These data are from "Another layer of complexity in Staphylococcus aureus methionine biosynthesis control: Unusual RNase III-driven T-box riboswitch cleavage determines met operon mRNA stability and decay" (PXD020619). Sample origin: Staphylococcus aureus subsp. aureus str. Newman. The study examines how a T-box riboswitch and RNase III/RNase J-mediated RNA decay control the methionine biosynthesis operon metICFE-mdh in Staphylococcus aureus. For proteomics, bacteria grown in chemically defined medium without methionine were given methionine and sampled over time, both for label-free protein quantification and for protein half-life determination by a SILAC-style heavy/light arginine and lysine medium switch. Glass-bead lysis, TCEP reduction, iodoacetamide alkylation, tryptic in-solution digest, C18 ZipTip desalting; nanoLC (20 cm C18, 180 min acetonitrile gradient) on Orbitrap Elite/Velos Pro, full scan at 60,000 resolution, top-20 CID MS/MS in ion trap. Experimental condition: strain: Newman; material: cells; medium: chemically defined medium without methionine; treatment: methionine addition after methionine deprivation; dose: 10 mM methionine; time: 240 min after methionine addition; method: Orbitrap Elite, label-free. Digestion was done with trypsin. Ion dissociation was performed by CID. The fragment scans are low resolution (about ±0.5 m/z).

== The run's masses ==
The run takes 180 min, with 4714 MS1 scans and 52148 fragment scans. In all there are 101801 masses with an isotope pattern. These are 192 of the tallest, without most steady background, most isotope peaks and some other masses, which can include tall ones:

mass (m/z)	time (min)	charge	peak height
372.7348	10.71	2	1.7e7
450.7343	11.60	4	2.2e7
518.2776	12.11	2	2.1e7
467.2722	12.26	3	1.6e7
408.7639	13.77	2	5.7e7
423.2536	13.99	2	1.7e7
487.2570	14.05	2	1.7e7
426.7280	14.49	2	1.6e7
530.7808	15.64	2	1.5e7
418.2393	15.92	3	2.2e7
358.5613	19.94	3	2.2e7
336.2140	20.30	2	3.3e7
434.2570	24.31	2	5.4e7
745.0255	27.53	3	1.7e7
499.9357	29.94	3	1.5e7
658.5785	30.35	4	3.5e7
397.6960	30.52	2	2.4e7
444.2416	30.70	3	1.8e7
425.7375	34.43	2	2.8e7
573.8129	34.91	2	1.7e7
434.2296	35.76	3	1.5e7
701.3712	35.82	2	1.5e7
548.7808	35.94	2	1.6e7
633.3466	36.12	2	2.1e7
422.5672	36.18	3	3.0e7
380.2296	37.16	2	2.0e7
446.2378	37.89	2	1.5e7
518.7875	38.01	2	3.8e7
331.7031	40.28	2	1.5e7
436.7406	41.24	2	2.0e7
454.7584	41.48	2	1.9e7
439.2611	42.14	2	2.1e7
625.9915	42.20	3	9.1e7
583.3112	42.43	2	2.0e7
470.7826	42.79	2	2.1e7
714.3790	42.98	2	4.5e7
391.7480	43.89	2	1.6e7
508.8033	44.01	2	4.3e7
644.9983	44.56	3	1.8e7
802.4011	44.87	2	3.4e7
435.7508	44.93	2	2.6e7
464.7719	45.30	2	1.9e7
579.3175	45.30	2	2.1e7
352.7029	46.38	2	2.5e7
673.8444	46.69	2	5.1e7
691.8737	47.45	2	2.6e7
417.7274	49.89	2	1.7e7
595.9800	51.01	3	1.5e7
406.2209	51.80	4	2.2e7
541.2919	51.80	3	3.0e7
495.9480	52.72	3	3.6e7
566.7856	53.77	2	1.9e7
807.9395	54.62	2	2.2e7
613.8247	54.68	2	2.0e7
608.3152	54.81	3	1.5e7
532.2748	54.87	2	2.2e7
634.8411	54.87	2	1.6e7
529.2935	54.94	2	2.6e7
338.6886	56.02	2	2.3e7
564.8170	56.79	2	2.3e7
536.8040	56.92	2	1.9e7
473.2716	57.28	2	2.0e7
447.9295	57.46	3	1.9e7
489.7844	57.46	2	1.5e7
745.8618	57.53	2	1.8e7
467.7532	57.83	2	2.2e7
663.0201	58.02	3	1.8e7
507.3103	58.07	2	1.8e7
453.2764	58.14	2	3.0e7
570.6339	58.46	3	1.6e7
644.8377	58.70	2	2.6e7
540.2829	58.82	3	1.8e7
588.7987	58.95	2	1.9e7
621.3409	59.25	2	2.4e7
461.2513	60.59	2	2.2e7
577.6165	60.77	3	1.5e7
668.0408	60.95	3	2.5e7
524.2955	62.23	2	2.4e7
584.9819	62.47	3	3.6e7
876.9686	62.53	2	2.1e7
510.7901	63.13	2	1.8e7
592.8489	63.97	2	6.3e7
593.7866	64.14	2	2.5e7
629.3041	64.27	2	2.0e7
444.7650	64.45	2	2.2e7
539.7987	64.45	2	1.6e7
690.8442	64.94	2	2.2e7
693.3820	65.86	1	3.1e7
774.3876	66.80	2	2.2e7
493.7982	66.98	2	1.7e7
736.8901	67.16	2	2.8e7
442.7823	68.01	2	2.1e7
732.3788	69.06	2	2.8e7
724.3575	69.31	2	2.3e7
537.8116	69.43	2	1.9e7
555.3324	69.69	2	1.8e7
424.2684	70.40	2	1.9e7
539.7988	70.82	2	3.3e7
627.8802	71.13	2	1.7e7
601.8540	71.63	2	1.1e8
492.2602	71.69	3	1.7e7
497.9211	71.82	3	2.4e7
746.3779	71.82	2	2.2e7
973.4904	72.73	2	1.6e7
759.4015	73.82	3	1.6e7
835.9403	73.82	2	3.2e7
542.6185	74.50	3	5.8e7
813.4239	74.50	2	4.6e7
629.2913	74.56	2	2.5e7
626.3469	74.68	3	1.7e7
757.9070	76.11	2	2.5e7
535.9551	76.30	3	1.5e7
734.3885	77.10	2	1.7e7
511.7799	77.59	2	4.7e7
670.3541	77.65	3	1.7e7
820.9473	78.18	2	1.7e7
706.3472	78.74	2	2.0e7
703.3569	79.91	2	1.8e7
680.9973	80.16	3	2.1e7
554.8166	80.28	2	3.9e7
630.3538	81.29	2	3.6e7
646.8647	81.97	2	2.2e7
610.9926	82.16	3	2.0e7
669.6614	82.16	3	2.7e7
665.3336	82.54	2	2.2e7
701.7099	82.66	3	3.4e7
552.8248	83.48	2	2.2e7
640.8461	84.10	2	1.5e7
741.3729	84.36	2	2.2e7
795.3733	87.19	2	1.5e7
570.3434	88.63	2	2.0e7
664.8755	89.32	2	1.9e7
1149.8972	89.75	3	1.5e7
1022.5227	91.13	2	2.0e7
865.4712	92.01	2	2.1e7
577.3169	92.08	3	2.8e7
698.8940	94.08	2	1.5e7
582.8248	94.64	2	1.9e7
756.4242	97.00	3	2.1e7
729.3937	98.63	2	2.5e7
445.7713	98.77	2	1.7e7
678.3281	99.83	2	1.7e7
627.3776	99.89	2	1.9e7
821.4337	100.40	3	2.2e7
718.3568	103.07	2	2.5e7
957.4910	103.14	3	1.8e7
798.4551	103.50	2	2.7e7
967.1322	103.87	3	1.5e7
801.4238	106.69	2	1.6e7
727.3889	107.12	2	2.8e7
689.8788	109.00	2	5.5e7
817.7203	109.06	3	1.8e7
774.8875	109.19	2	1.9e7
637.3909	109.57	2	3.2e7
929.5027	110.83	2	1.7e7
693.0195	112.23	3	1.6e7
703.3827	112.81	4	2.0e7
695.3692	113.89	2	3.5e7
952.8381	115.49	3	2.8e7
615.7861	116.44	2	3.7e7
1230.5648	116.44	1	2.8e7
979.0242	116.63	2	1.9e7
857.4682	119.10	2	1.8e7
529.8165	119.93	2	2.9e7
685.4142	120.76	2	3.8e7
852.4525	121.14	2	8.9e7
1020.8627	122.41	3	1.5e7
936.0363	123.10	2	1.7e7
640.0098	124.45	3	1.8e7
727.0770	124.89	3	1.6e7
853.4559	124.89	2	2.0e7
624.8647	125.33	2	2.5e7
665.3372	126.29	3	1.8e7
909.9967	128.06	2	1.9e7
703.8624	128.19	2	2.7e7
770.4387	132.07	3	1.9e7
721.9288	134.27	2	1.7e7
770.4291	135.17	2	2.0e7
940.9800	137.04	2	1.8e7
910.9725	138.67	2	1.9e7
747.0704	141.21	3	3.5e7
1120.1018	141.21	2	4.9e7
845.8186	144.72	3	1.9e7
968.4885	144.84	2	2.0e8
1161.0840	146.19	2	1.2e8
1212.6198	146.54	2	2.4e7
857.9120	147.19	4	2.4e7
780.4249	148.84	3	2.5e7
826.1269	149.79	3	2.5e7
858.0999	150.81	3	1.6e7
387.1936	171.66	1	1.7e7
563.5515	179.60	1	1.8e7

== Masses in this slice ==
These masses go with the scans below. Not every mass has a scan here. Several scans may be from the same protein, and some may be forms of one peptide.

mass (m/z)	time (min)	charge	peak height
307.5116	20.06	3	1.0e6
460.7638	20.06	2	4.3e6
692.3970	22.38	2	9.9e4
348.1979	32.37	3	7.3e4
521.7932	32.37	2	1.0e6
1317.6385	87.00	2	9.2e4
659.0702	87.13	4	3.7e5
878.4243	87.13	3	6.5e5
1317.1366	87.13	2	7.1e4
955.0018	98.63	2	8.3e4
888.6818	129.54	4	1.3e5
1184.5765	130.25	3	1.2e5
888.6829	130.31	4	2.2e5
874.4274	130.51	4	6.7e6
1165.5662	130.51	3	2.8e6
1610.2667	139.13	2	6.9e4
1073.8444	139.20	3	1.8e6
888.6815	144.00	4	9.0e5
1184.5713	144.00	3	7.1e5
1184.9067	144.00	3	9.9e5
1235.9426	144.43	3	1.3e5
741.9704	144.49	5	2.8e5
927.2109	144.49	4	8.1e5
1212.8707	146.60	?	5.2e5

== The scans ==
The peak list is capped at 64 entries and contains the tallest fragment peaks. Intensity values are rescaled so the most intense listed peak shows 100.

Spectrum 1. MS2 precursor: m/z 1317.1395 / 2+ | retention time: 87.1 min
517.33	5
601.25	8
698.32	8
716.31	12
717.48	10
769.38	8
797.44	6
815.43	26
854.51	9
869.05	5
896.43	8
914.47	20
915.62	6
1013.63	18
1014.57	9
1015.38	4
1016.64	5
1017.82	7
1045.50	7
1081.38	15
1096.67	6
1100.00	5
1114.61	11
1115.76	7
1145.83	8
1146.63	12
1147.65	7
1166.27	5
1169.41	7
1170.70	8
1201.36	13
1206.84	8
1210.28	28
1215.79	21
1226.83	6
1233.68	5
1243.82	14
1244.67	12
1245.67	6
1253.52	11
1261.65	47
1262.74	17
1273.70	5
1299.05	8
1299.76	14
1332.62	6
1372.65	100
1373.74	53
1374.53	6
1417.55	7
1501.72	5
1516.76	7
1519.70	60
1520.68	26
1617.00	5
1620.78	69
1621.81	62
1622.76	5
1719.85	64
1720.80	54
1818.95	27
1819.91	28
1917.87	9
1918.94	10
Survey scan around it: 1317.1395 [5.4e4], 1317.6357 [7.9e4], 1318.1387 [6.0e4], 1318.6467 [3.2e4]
Assignments:
* 517.33 = y5
* 854.51 = y8 +HAE
* 1146.63 = y10 +EY
* 1372.65 = y12 +PE
* 1519.70 = y13 +F
* 1620.78 = y14 +T
* 1719.85 = y15 +V
* 1818.95 = y16 +V
* 1917.87 = y17 +V
* 1081.38 = y19 2+ +KD
* 1145.83 = y20 2+ +E
* 1210.28 = y21 2+ +E
* 601.25 = b5
* 716.31 = b6 +D
* 815.43 = b7 +V
* 914.47 = b8 +V
* 1013.63 = b9 +V
* 1114.61 = b10 +T
* 1261.65 = b11 +F
* 1215.79 = b21 2+
* 1501.72 = y13-H2O
* 698.32 = b6-H2O
* 797.44 = b7-H2O
* 896.43 = b8-H2O
* 1096.67 = b10-H2O
* 1233.68 = a11
* 915.62 = b8 iso1
* 1014.57 = b9 iso1
* 1115.76 = b10 iso1
* 1147.65 = y10 iso1
* 1262.74 = b11 iso1
* 1373.74 = y12 iso1
* 1520.68 = y13 iso1
* 1621.81 = y14 iso1
* 1720.80 = y15 iso1
* 1819.91 = y16 iso1
* 1918.94 = y17 iso1
Best hit: VDEEKDVVVTFPEEYHAEELAGK (prob. 99%)
Source protein: Trigger factor (tig, P66934)

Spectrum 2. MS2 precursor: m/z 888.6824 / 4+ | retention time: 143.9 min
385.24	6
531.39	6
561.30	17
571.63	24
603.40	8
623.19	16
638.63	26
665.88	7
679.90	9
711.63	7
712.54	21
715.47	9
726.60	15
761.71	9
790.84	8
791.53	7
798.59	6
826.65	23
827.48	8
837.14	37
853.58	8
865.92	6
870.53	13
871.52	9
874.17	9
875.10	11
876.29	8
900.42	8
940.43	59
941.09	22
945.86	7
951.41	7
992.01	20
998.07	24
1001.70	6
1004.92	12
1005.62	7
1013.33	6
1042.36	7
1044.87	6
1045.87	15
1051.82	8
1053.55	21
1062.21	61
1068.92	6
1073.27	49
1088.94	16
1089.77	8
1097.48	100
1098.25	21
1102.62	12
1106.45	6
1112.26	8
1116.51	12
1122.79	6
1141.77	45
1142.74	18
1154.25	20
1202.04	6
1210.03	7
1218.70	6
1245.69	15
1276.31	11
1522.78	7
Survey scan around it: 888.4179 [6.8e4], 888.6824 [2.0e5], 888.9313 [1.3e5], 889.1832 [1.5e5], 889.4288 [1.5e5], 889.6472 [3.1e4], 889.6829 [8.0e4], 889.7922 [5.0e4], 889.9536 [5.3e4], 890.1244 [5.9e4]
Assignments:
* 531.39 = y4
* 951.41 = y7 +EYK
* 790.84 = y13 2+
* 826.65 = y14 2+ +A
* 940.43 = y16 2+ +LD
* 1004.92 = y17 2+ +E
* 1062.21 = y18 2+ +N
* 1097.48 = y19 2+ +A
* 1154.25 = y20 2+ +I
* 1218.70 = y21 2+ +E
* 1276.31 = y22 2+ +D
* 998.07 = y26 3+
* 561.30 = b4
* 900.42 = b7 +PEL
* 1001.70 = b8 +T
* 1116.51 = b9 +D
* 1245.69 = b10 +E
* 623.19 = b10 2+
* 679.90 = b11 2+ +I
* 715.47 = b12 2+ +A
* 837.14 = b14 2+ +NE
* 385.24 = y3-NH3
* 875.10 = y15-H2O 2+
Best hit: [Carbamidomethyl]-FKEVPELTDEIANELDAEANTVDEYKENLR (prob. 35%) / FK[Carbamidomethyl]EVPELTDEIANELDAEANTVDEYKENLR (prob. 25%) / FKE[Carbamidomethyl]VPELTDEIANELDAEANTVDEYKENLR (prob. 10%) / something unlisted (prob. 30%)
Source protein: Trigger factor (tig, P66934), if the peptide is right

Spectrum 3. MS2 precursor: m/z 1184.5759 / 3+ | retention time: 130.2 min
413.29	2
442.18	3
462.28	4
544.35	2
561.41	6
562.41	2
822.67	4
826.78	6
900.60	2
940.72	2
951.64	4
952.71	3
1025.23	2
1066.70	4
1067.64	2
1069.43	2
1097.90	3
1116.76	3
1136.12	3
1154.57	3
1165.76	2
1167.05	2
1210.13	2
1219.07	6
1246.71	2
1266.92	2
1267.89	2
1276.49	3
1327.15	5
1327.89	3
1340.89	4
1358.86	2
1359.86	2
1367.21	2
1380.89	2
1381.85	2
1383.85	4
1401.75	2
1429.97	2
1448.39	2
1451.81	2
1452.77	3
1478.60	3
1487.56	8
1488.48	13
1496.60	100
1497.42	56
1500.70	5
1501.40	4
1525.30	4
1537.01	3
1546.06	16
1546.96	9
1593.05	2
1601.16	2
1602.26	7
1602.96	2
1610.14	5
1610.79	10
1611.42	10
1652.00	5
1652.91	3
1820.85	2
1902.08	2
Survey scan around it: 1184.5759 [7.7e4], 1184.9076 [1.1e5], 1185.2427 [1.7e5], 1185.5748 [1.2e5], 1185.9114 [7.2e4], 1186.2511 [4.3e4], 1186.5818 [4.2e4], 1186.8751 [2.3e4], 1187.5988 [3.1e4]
Assignments:
* 822.67 = y6
* 951.64 = y7 +E
* 1066.70 = y8 +D
* 1165.76 = y9 +V
* 1380.89 = y11 +NT
* 1652.00 = y14 +AEA
* 826.78 = y14 2+
* 1097.90 = y19 2+
* 1219.07 = y21 2+ +EI
* 1276.49 = y22 2+ +D
* 1496.60 = y26 2+
* 1546.06 = y27 2+ +V
* 462.28 = b3 +[Carbamidomethyl]-FKE
* 561.41 = b4 +V
* 900.60 = b7 +PEL
* 1116.76 = b9 +TD
* 1358.86 = b11 +EI
* 1487.56 = y26-H2O 2+
* 1537.01 = y27-H2O 2+
* 544.35 = b4-NH3
* 1340.89 = b11-H2O
* 562.41 = b4 iso1
* 952.71 = y7 iso1
* 1067.64 = y8 iso1
* 1359.86 = b11 iso1
* 1381.85 = y11 iso1
* 1652.91 = y14 iso1
Best hit: [Carbamidomethyl]-FKEVPELTDEIANELDAEANTVDEYKENLR (prob. 55%) / FK[Carbamidomethyl]EVPELTDEIANELDAEANTVDEYKENLR (prob. 15%) / something unlisted (prob. 30%)
Source protein: Trigger factor (tig, P66934), if the peptide is right

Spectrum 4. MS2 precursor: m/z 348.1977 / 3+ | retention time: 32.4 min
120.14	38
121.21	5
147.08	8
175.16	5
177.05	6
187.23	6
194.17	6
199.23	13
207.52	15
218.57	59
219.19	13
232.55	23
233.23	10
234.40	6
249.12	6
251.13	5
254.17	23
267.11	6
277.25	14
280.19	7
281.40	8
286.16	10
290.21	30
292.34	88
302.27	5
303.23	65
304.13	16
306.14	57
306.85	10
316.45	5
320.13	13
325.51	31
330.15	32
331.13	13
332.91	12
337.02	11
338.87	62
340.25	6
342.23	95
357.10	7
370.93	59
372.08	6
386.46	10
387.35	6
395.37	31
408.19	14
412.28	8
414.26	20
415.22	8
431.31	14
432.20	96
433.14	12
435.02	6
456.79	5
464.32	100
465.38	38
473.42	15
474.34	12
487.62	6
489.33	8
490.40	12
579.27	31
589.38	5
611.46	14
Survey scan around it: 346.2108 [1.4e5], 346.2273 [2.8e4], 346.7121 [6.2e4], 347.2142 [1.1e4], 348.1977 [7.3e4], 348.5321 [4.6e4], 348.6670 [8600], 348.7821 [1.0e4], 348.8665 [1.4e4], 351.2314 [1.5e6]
Assignments:
* 175.16 = y1 +R
* 303.23 = y2 +Q
* 432.20 = y3 +E
* 579.27 = y4 +F
* 290.21 = y4 2+
* 395.37 = y6 2+ +PI
* 473.42 = y7 2+ +R
* 254.17 = b2 +PR
* 464.32 = b4 +PI
* 232.55 = b4 2+
* 611.46 = b5 +F
* 306.14 = b5 2+
* 370.93 = b6 2+ +E
* 286.16 = y2-NH3
* 414.26 = y3-H2O
* 342.23 = parent-H2O 3+
* 120.14 = immonium F
* 433.14 = y3 iso1
* 465.38 = b4 iso1
Best hit: PRPIFEQR (prob. 99%)
Source protein: Trigger factor (tig, P66934)

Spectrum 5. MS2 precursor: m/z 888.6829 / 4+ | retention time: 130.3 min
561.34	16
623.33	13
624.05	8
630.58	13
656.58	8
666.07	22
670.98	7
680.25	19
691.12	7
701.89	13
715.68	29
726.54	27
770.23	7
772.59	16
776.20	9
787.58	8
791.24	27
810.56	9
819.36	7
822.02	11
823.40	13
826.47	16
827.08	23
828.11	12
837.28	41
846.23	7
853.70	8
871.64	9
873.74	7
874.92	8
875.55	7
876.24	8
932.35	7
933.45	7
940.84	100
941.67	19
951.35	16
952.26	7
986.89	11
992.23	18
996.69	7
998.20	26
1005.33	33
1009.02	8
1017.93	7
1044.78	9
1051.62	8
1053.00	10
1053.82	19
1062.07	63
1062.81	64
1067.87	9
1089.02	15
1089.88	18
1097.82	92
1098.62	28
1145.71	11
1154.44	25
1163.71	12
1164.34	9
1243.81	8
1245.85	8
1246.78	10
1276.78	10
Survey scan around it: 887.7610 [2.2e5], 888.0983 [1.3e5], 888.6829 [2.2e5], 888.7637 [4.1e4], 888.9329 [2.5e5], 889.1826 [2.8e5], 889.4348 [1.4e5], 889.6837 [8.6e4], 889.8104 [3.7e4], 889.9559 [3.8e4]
Assignments:
* 691.12 = y11 2+
* 826.47 = y14 2+ +AEA
* 940.84 = y16 2+ +LD
* 1005.33 = y17 2+ +E
* 1062.07 = y18 2+ +N
* 1097.82 = y19 2+ +A
* 1154.44 = y20 2+ +I
* 561.34 = b4
* 787.58 = b6 +PE
* 623.33 = b10 2+
* 715.68 = b12 2+ +IA
* 772.59 = b13 2+ +N
* 837.28 = b14 2+ +E
* 986.89 = b17 2+ +LDA
* 1243.81 = b22 2+
* 951.35 = y7 or b16 2+
Best hit: [Carbamidomethyl]-FKEVPELTDEIANELDAEANTVDEYKENLR (prob. 45%) / FK[Carbamidomethyl]EVPELTDEIANELDAEANTVDEYKENLR (prob. 15%) / FKE[Carbamidomethyl]VPELTDEIANELDAEANTVDEYKENLR (prob. 5%) / something unlisted (prob. 35%)
Source protein: Trigger factor (tig, P66934), if the peptide is right

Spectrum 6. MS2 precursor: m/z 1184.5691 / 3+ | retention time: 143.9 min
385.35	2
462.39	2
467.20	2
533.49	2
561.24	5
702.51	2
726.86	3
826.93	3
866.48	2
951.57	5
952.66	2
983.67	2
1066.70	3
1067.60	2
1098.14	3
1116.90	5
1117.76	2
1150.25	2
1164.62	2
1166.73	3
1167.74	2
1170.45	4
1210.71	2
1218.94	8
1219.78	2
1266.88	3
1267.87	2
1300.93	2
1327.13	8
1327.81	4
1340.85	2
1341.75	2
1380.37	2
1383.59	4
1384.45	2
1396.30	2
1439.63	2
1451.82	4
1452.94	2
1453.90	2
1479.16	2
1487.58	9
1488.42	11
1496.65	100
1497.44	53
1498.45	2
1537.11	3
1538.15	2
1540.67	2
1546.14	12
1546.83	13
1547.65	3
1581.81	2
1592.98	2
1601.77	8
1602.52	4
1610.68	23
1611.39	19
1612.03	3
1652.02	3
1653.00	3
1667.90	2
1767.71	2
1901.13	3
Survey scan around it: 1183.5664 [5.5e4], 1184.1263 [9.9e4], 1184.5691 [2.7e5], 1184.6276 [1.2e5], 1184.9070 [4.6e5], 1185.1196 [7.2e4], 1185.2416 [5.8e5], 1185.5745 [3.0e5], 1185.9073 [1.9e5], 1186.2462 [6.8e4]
Assignments:
* 951.57 = y7
* 1066.70 = y8 +D
* 1266.88 = y10 +TV
* 1451.82 = y12 +AN
* 1652.02 = y14 +AE
* 1218.94 = y21 2+
* 1383.59 = y24 2+ +LTD
* 1496.65 = y26 2+ +PE
* 1546.14 = y27 2+ +V
* 1610.68 = y28 2+ +E
* 1901.13 = b16
* 1487.58 = y26-H2O 2+
* 1537.11 = y27-H2O 2+
* 1340.85 = b11-H2O
* 533.49 = a4
* 952.66 = y7 iso1
* 1067.60 = y8 iso1
* 1267.87 = y10 iso1
* 1341.75 = b11-H2O iso1
* 1452.94 = y12 iso1
* 1653.00 = y14 iso1
Best hit: [Carbamidomethyl]-FKEVPELTDEIANELDAEANTVDEYKENLR (prob. 30%) / FK[Carbamidomethyl]EVPELTDEIANELDAEANTVDEYKENLR (prob. 5%) / something unlisted (prob. 65%)
Source protein: Trigger factor (tig, P66934), if the peptide is right

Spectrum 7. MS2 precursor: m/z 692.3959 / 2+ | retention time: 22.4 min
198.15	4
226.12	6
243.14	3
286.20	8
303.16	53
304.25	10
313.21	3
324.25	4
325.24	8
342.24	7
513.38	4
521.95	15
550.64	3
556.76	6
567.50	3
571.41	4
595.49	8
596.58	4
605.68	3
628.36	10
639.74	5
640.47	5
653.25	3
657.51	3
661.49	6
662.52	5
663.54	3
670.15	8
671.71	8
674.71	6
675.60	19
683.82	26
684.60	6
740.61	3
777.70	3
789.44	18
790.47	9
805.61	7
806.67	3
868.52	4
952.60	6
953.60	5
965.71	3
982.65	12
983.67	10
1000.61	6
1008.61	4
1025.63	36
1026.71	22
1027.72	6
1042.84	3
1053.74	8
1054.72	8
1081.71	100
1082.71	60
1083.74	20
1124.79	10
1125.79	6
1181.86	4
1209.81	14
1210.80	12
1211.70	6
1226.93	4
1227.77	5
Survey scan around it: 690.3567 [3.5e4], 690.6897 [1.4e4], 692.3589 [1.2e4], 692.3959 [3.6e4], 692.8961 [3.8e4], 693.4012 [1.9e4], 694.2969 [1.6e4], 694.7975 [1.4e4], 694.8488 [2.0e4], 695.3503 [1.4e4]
Assignments:
* 303.16 = y2 +QR
* 789.44 = y6
* 1042.84 = y8 +PR
* 521.95 = y8 2+
* 571.41 = y9 2+ +V
* 243.14 = b2 +GK[Carbamidomethyl]
* 342.24 = b3 +V
* 595.49 = b5 +PR
* 805.61 = b7 +PI
* 952.60 = b8 +F
* 1081.71 = b9 +E
* 1209.81 = b10 +Q
* 286.20 = y2-NH3
* 1025.63 = y8-NH3
* 1124.79 = y9-NH3
* 226.12 = b2-NH3
* 324.25 = b3-H2O
* 325.24 = b3-NH3
* 567.50 = a5
* 1053.74 = a9
* 675.60 = b6-NH3 or y5-NH3
* 683.82 = parent-H2O 2+
* 596.58 = b5 iso1
* 790.47 = y6 iso1
* 806.67 = b7 iso1
* 953.60 = b8 iso1
* 1026.71 = y8-NH3 iso1
* 1082.71 = b9 iso1
* 1125.79 = y9-NH3 iso1
* 1210.80 = b10 iso1
Best hit: GK[Carbamidomethyl]VPRPIFEQR (prob. 40%) / [Carbamidomethyl]-GKVPRPIFEQR (prob. 30%) / something unlisted (prob. 30%)
Source protein: Trigger factor (tig, P66934), if the peptide is right

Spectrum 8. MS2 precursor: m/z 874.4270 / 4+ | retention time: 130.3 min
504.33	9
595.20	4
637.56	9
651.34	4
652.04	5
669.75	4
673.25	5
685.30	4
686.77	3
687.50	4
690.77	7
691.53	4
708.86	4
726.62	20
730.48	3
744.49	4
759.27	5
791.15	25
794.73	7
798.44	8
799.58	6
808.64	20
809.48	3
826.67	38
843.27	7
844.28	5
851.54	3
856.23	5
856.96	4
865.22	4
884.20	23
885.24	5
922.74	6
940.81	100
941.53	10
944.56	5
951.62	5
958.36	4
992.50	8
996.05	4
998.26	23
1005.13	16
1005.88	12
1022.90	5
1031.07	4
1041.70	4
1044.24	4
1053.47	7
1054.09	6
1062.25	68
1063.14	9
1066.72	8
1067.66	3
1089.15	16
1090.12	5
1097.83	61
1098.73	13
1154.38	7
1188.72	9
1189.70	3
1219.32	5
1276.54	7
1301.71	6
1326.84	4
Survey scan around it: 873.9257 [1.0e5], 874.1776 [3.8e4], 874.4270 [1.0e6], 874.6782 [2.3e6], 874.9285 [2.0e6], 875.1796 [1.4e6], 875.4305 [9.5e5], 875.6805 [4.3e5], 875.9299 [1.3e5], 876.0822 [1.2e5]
Assignments:
* 951.62 = y7
* 1066.72 = y8 +D
* 791.15 = y13 2+
* 826.67 = y14 2+ +A
* 884.20 = y15 2+ +D
* 940.81 = y16 2+ +L
* 1005.13 = y17 2+ +E
* 1062.25 = y18 2+ +N
* 1097.83 = y19 2+ +A
* 1154.38 = y20 2+ +I
* 1326.84 = y23 2+ +TDE
* 998.26 = y26 3+ +PEL
* 504.33 = b4
* 730.48 = b6 +PE
* 944.56 = b8 +LT
* 1188.72 = b10 +DE
* 1301.71 = b11 +I
* 808.64 = b14 2+ +ANE
* 865.22 = b15 2+ +L
* 1041.70 = b9-H2O
* 1067.66 = y8 iso1
* 1189.70 = b10 iso1
Best hit: FKEVPELTDEIANELDAEANTVDEYKENLR (prob. 99%)
Source protein: Trigger factor (tig, P66934)

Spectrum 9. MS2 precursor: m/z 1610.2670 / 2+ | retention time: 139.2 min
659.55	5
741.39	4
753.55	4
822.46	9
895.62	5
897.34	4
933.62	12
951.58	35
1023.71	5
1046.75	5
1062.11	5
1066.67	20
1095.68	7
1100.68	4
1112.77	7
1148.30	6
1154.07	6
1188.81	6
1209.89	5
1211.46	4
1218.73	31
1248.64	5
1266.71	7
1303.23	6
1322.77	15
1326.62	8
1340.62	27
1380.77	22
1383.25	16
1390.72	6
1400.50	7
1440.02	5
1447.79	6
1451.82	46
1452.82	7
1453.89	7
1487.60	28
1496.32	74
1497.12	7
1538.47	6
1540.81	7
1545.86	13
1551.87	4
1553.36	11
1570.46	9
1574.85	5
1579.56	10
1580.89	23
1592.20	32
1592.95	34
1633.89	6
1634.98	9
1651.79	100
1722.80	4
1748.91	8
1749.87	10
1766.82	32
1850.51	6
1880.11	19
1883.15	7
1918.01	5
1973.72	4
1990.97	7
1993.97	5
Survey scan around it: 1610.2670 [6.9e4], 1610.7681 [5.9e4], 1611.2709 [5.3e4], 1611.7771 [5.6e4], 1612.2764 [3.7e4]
Against scan 8, this peptide measures about 275.16 Da lighter. Recurring here: that scan's y7, y8, y18 2+, y20 2+ and y23 2+.
Assignments:
* 659.55 = y5
* 822.46 = y6 +Y
* 951.58 = y7 +E
* 1066.67 = y8 +D
* 1266.71 = y10 +TV
* 1380.77 = y11 +N
* 1451.82 = y12 +A
* 1580.89 = y13 +E
* 1651.79 = y14 +A
* 1766.82 = y15 +D
* 1880.11 = y16 +L
* 1062.11 = y18 2+ +NE
* 1154.07 = y20 2+ +IA
* 1218.73 = y21 2+ +E
* 1326.62 = y23 2+ +TD
* 1383.25 = y24 2+ +L
* 1447.79 = y25 2+ +E
* 1496.32 = y26 2+ +P
* 1545.86 = y27 2+ +V
* 1340.62 = b12
* 933.62 = y7-H2O
* 1248.64 = y10-H2O
* 1633.89 = y14-H2O
* 1634.98 = y14-NH3
* 1748.91 = y15-H2O
* 1749.87 = y15-NH3
* 1990.97 = y17-H2O
* 895.62 = b8-H2O
* 1322.77 = b12-H2O
* 1551.87 = b14-NH3
* 1540.81 = a14
* 1452.82 = y12 iso1
Best hit: EVPELTDEIANELDAEANTVDEYKENLR (prob. 99%)
Source protein: Trigger factor (tig, P66934)

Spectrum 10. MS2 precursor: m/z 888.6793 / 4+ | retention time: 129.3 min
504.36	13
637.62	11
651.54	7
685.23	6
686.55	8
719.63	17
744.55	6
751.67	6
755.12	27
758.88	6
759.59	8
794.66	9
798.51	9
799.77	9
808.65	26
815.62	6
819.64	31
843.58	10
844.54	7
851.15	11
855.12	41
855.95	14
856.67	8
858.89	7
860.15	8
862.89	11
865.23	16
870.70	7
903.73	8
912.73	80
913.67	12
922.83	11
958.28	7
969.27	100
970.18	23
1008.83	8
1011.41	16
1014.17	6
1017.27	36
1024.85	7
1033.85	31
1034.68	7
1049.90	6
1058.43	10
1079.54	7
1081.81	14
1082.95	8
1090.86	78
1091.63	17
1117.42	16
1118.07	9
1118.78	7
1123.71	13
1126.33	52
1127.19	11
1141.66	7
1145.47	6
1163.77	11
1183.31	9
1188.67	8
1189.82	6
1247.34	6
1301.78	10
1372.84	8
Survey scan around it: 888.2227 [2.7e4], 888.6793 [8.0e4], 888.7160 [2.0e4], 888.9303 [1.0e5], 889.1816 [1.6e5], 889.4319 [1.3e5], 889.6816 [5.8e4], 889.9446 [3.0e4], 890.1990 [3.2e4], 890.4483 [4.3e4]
Assignments:
* 1123.71 = y8
* 719.63 = y11 2+ +NTV
* 755.12 = y12 2+ +A
* 819.64 = y13 2+ +E
* 855.12 = y14 2+ +A
* 912.73 = y15 2+ +D
* 969.27 = y16 2+ +L
* 1033.85 = y17 2+ +E
* 1090.86 = y18 2+ +N
* 1126.33 = y19 2+ +A
* 1247.34 = y21 2+ +EI
* 1017.27 = y26 3+
* 504.36 = b4
* 843.58 = b7 +PEL
* 1188.67 = b10 +TDE
* 1301.78 = b11 +I
* 651.54 = b11 2+
* 1372.84 = b12 +A
* 808.65 = b14 2+ +NE
* 865.23 = b15 2+ +L
* 922.83 = b16 2+ +D
* 958.28 = b17 2+ +A
* 1058.43 = b19 2+ +EA
* 844.54 = b7 iso1
* 1189.82 = b10 iso1
Best hit: FKEVPELTDEIANELDAEANTVDEYK[Carbamidomethyl]ENLR (prob. 35%) / FKEVPELTDEIANELDAEANTVDEYKE[Carbamidomethyl]NLR (prob. 15%) / FKEVPELTDEIANELDAEANTVDE[Carbamidomethyl]YKENLR (prob. 15%) / FKEVPELTDEIANELDAEANTVD[Carbamidomethyl]EYKENLR (prob. 10%) / something unlisted (prob. 25%)
Source protein: Trigger factor (tig, P66934), if the peptide is right

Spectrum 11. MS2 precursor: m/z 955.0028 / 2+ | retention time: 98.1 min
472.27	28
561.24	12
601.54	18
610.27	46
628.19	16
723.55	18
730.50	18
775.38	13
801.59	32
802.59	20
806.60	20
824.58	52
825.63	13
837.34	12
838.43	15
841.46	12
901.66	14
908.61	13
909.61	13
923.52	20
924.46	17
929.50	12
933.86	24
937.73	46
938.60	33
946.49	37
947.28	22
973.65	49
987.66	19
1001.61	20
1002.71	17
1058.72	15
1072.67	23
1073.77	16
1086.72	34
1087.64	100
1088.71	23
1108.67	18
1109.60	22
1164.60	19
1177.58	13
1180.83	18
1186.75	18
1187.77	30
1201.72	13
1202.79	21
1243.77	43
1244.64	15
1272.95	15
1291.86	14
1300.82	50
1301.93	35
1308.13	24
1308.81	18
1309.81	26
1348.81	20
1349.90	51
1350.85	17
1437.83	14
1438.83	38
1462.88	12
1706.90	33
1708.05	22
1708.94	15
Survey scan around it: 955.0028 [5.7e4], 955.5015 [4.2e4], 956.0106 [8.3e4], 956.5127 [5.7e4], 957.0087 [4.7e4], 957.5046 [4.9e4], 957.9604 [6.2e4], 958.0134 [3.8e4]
Assignments:
* 472.27 = y4
* 801.59 = y7 +TVE
* 1001.61 = y9 +TV
* 1072.67 = y10 +A
* 1201.72 = y11 +E
* 1348.81 = y12 +F
* 561.24 = b5
* 837.34 = b7 +FE
* 908.61 = b8 +A
* 1108.67 = b10 +TV
* 1308.81 = b12 +TV
* 1437.83 = b13 +E
* 1291.86 = b12-NH3
* 601.54 = y5 or y11 2+
* 946.49 = parent-H2O 2+
* 802.59 = y7 iso1
* 1073.77 = y10 iso1
Best hit: GKDFIFEATVTVEPEVK (prob. 90%)
Source protein: Trigger factor (tig, P66934)

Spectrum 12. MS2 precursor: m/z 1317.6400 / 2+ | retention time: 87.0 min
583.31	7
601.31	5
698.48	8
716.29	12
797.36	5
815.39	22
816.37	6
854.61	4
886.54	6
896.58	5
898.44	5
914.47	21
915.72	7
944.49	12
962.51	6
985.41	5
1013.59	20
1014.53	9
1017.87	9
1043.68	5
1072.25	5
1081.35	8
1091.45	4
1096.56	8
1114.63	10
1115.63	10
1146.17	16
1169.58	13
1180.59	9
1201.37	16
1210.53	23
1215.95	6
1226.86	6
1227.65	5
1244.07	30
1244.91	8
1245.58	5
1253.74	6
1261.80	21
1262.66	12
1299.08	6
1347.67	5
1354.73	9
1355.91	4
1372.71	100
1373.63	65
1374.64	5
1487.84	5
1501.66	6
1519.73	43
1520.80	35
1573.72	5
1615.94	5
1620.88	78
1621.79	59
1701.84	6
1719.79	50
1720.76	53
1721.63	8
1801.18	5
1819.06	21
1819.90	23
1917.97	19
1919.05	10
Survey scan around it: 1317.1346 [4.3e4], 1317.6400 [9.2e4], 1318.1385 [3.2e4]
Assignments:
* 854.61 = y8
* 1372.71 = y12
* 1519.73 = y13 +F
* 1620.88 = y14 +T
* 1719.79 = y15 +V
* 1819.06 = y16 +V
* 1917.97 = y17 +V
* 1081.35 = y19 2+ +KD
* 1210.53 = y21 2+ +EE
* 601.31 = b5
* 716.29 = b6 +D
* 815.39 = b7 +V
* 914.47 = b8 +V
* 1013.59 = b9 +V
* 1114.63 = b10 +T
* 1261.80 = b11 +F
* 1487.84 = b13 +PE
* 1244.07 = b22 2+
* 1354.73 = y12-H2O
* 1501.66 = y13-H2O
* 1701.84 = y15-H2O
* 1072.25 = y19-H2O 2+
* 583.31 = b5-H2O
* 797.36 = b7-H2O
* 896.58 = b8-H2O
* 1096.56 = b10-H2O
* 886.54 = a8
* 816.37 = b7 iso1
* 1014.53 = b9 iso1
* 1262.66 = b11 iso1
* 1355.91 = y12-H2O iso1
* 1373.63 = y12 iso1
* 1520.80 = y13 iso1
* 1621.79 = y14 iso1
* 1720.76 = y15 iso1
* 1819.90 = y16 iso1
* 1919.05 = y17 iso1
Best hit: VDEEKDVVVTFPEEYHAEELAGK via the M+1 peak (prob. 99%)
Source protein: Trigger factor (tig, P66934)

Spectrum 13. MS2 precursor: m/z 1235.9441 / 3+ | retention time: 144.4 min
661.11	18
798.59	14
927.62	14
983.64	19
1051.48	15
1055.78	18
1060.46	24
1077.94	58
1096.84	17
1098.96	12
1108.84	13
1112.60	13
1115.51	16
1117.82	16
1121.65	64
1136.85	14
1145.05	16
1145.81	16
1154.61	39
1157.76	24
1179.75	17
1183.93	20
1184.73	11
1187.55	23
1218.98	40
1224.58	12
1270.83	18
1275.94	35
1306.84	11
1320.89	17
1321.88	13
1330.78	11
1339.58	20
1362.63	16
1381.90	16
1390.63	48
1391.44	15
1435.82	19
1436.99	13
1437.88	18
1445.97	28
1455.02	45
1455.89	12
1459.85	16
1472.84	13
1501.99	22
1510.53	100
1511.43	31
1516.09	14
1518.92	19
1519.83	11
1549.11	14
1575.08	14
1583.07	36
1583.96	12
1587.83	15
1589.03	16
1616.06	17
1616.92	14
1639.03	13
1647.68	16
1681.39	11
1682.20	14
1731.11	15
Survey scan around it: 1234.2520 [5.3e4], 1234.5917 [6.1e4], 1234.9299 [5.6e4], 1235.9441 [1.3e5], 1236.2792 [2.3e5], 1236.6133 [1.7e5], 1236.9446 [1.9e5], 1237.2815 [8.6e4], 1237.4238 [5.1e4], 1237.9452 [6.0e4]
Assignments:
* 983.64 = y9
* 1096.84 = y10 +L
* 1183.93 = y11 +S
* 1320.89 = y12 +H
* 661.11 = y12 2+
* 1435.82 = y13 +D
* 1549.11 = y14 +I
* 1060.46 = y19 2+
* 1117.82 = y20 2+ +D
* 1218.98 = y22 2+ +SD
* 1455.02 = y26 2+
* 1518.92 = y27 2+ +Q
* 1583.07 = y28 2+ +K
* 1647.68 = y29 2+ +E
* 1098.96 = y29 3+
* 798.59 = b7
* 927.62 = b8 +E
* 1157.76 = b10 +TE
* 1270.83 = b11 +L
* 1472.84 = b13 +SD
* 1587.83 = b14 +D
* 1362.63 = b24 2+
* 1516.09 = b27 2+ +GHL
* 1616.06 = b29 2+ +AE
* 1077.94 = b29 3+
* 1681.39 = b30 2+ +M
* 1121.65 = b30 3+
* 1731.11 = b31 2+ +V
* 1154.61 = b31 3+
* 1108.84 = y20-H2O 2+
* 1445.97 = y26-H2O 2+
* 1390.63 = y25 2+ or b25 2+
* 1321.88 = y12 iso1
* 1436.99 = y13 iso1
Best hit: GLEIEKQETELSDDELQEAIDHSLGHLAEMVVK (prob. 99%)
Source protein: Trigger factor (tig, P66934)

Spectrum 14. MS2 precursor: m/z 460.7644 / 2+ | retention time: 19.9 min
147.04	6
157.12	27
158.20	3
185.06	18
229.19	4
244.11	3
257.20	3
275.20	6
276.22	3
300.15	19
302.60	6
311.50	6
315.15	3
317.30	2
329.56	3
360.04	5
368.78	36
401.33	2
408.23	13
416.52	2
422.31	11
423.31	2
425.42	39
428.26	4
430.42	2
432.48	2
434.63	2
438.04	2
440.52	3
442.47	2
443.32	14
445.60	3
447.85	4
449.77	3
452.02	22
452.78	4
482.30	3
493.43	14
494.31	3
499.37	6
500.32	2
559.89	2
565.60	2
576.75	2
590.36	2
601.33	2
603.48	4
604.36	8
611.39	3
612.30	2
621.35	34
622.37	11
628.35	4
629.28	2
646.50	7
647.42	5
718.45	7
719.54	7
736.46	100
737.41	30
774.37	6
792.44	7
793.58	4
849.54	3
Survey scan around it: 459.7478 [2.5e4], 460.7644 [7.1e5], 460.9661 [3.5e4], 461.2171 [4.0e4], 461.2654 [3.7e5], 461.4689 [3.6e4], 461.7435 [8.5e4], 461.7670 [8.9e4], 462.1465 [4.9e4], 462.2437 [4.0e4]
Assignments:
* 147.04 = y1 +K
* 275.20 = y2 +K
* 422.31 = y3 +F
* 493.43 = y4 +A
* 621.35 = y5 +Q
* 736.46 = y6 +D
* 368.78 = y6 2+
* 849.54 = y7 +L
* 425.42 = y7 2+
* 185.06 = b2 +AL
* 300.15 = b3 +D
* 428.26 = b4 +Q
* 499.37 = b5 +A
* 646.50 = b6 +F
* 774.37 = b7 +K
* 257.20 = y2-H2O
* 604.36 = y5-NH3
* 718.45 = y6-H2O
* 482.30 = b5-NH3
* 628.35 = b6-H2O
* 157.12 = a2
* 452.02 = parent-H2O 2+
* 423.31 = y3 iso1
* 494.31 = y4 iso1
* 500.32 = b5 iso1
* 622.37 = y5 iso1
* 737.41 = y6 iso1
Best hit: ALDQAFKK (prob. 99%)
Source protein: Trigger factor (tig, P66934)

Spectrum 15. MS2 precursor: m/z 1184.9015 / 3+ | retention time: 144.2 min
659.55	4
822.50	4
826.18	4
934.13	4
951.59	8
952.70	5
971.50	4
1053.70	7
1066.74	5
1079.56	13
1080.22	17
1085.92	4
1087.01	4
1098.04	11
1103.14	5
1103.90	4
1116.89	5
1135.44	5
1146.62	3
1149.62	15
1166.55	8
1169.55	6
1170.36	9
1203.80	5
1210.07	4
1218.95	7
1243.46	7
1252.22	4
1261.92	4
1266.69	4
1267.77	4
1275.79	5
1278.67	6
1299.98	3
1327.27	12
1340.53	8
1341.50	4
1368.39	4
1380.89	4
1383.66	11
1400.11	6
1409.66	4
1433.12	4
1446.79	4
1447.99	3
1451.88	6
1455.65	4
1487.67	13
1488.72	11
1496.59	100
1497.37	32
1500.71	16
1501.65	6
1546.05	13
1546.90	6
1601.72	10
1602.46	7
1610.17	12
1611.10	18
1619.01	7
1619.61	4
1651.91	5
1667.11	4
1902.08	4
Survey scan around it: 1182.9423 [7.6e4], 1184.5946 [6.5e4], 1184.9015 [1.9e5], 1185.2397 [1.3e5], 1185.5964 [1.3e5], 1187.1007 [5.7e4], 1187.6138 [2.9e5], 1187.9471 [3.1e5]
Assignments:
* 822.50 = y6
* 1266.69 = y10
* 1451.88 = y12 +AN
* 1651.91 = y14 +AE
* 1496.59 = y26 2+
* 1546.05 = y27 2+ +V
* 1610.17 = y28 2+ +E
* 1902.08 = b16
* 1487.67 = y26-NH3 2+ or y26-H2O 2+
* 1601.72 = y28-NH3 2+ or y28-H2O 2+
Best hit: FK[Carboxymethyl]EVPELTDEIANELDAEANTVDEYKENLR (prob. 40%) / something unlisted (prob. 60%)
Source protein: Trigger factor (tig, P66934), if the peptide is right

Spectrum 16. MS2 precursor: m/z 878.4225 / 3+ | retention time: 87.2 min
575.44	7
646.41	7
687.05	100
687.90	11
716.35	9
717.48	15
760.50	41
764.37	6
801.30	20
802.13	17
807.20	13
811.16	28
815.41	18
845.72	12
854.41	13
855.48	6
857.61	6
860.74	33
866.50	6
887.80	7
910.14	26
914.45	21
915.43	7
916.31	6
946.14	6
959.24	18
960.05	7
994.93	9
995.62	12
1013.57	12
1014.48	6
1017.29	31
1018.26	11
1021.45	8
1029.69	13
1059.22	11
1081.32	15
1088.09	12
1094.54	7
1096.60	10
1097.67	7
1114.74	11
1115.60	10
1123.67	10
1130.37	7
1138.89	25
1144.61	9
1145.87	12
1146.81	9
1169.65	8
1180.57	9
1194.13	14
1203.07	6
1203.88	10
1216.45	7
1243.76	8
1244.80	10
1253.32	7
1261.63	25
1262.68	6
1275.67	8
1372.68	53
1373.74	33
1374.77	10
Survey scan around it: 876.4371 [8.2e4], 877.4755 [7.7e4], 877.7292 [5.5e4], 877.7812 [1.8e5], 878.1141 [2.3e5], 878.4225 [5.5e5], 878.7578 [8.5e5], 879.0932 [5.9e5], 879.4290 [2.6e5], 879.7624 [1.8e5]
Same neutral mass as scan 1, at another charge and at about the same time. The peaks in common include that scan's b7, b8, b9, b11, y8, y12, y19 2+ and y20 2+.
Assignments:
* 646.41 = y6
* 717.48 = y7 +A
* 854.41 = y8 +H
* 1275.67 = y11 +EEY
* 1372.68 = y12 +P
* 687.05 = y12 2+
* 760.50 = y13 2+ +F
* 811.16 = y14 2+ +T
* 860.74 = y15 2+ +V
* 910.14 = y16 2+ +V
* 1017.29 = y18 2+ +DV
* 1081.32 = y19 2+ +K
* 1145.87 = y20 2+ +E
* 807.20 = y21 3+ +E
* 845.72 = y22 3+ +D
* 716.35 = b6
* 815.41 = b7 +V
* 914.45 = b8 +V
* 1013.57 = b9 +V
* 1261.63 = b11 +TF
* 959.24 = b16 2+
* 1059.22 = b18 2+ +AE
* 1123.67 = b19 2+ +E
* 995.62 = b9-H2O
* 1096.60 = b10-H2O
* 1114.74 = b19-H2O 2+ or b10
* 855.48 = y8 iso1
* 915.43 = b8 iso1
* 1014.48 = b9 iso1
* 1097.67 = b10-H2O iso1
* 1262.68 = b11 iso1
* 1373.74 = y12 iso1
Best hit: VDEEKDVVVTFPEEYHAEELAGK (prob. 99%)
Source protein: Trigger factor (tig, P66934)

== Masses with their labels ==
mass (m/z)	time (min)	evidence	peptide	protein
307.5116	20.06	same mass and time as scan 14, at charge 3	ALDQAFKK	tig
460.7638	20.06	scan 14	ALDQAFKK	tig
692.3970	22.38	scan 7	GK[Carbamidomethyl]VPRPIFEQR (only a guess)	tig, if the peptide is right
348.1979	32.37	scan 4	PRPIFEQR	tig
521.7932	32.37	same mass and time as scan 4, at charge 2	PRPIFEQR	tig
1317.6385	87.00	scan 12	VDEEKDVVVTFPEEYHAEELAGK via the M+1 peak	tig
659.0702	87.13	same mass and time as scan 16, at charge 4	VDEEKDVVVTFPEEYHAEELAGK	tig
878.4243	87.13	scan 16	VDEEKDVVVTFPEEYHAEELAGK	tig
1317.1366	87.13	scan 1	VDEEKDVVVTFPEEYHAEELAGK	tig
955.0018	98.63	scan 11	GKDFIFEATVTVEPEVK	tig
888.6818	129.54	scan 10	FKEVPELTDEIANELDAEANTVDEYK[Carbamidomethyl]ENLR (only a guess)	tig, if the peptide is right
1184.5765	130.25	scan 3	[Carbamidomethyl]-FKEVPELTDEIANELDAEANTVDEYKENLR (uncertain)	tig, if the peptide is right
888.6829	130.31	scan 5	[Carbamidomethyl]-FKEVPELTDEIANELDAEANTVDEYKENLR (only a guess)	tig, if the peptide is right
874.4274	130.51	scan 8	FKEVPELTDEIANELDAEANTVDEYKENLR	tig
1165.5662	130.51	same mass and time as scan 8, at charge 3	FKEVPELTDEIANELDAEANTVDEYKENLR	tig
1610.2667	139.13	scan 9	EVPELTDEIANELDAEANTVDEYKENLR	tig
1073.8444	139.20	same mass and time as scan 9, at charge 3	EVPELTDEIANELDAEANTVDEYKENLR	tig
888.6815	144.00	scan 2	[Carbamidomethyl]-FKEVPELTDEIANELDAEANTVDEYKENLR (only a guess)	tig, if the peptide is right
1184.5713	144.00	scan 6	[Carbamidomethyl]-FKEVPELTDEIANELDAEANTVDEYKENLR (only a guess)	tig, if the peptide is right
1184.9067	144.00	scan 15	FK[Carboxymethyl]EVPELTDEIANELDAEANTVDEYKENLR (only a guess)	tig, if the peptide is right
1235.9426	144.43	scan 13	GLEIEKQETELSDDELQEAIDHSLGHLAEMVVK	tig
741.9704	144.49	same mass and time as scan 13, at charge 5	GLEIEKQETELSDDELQEAIDHSLGHLAEMVVK	tig
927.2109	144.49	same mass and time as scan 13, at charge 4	GLEIEKQETELSDDELQEAIDHSLGHLAEMVVK	tig
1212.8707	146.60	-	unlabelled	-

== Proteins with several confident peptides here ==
- Scans 1, 4, 8, 9, 11, 12, 13, 14 and 16: 7 peptides of Trigger factor (tig, P66934). These scans cover residues 27-34, 50-57, 101-117, 123-155, 209-231 and 244-273 of its 433 residues. Scans 2, 3, 5, 6, 7, 10 and 15 may belong here too.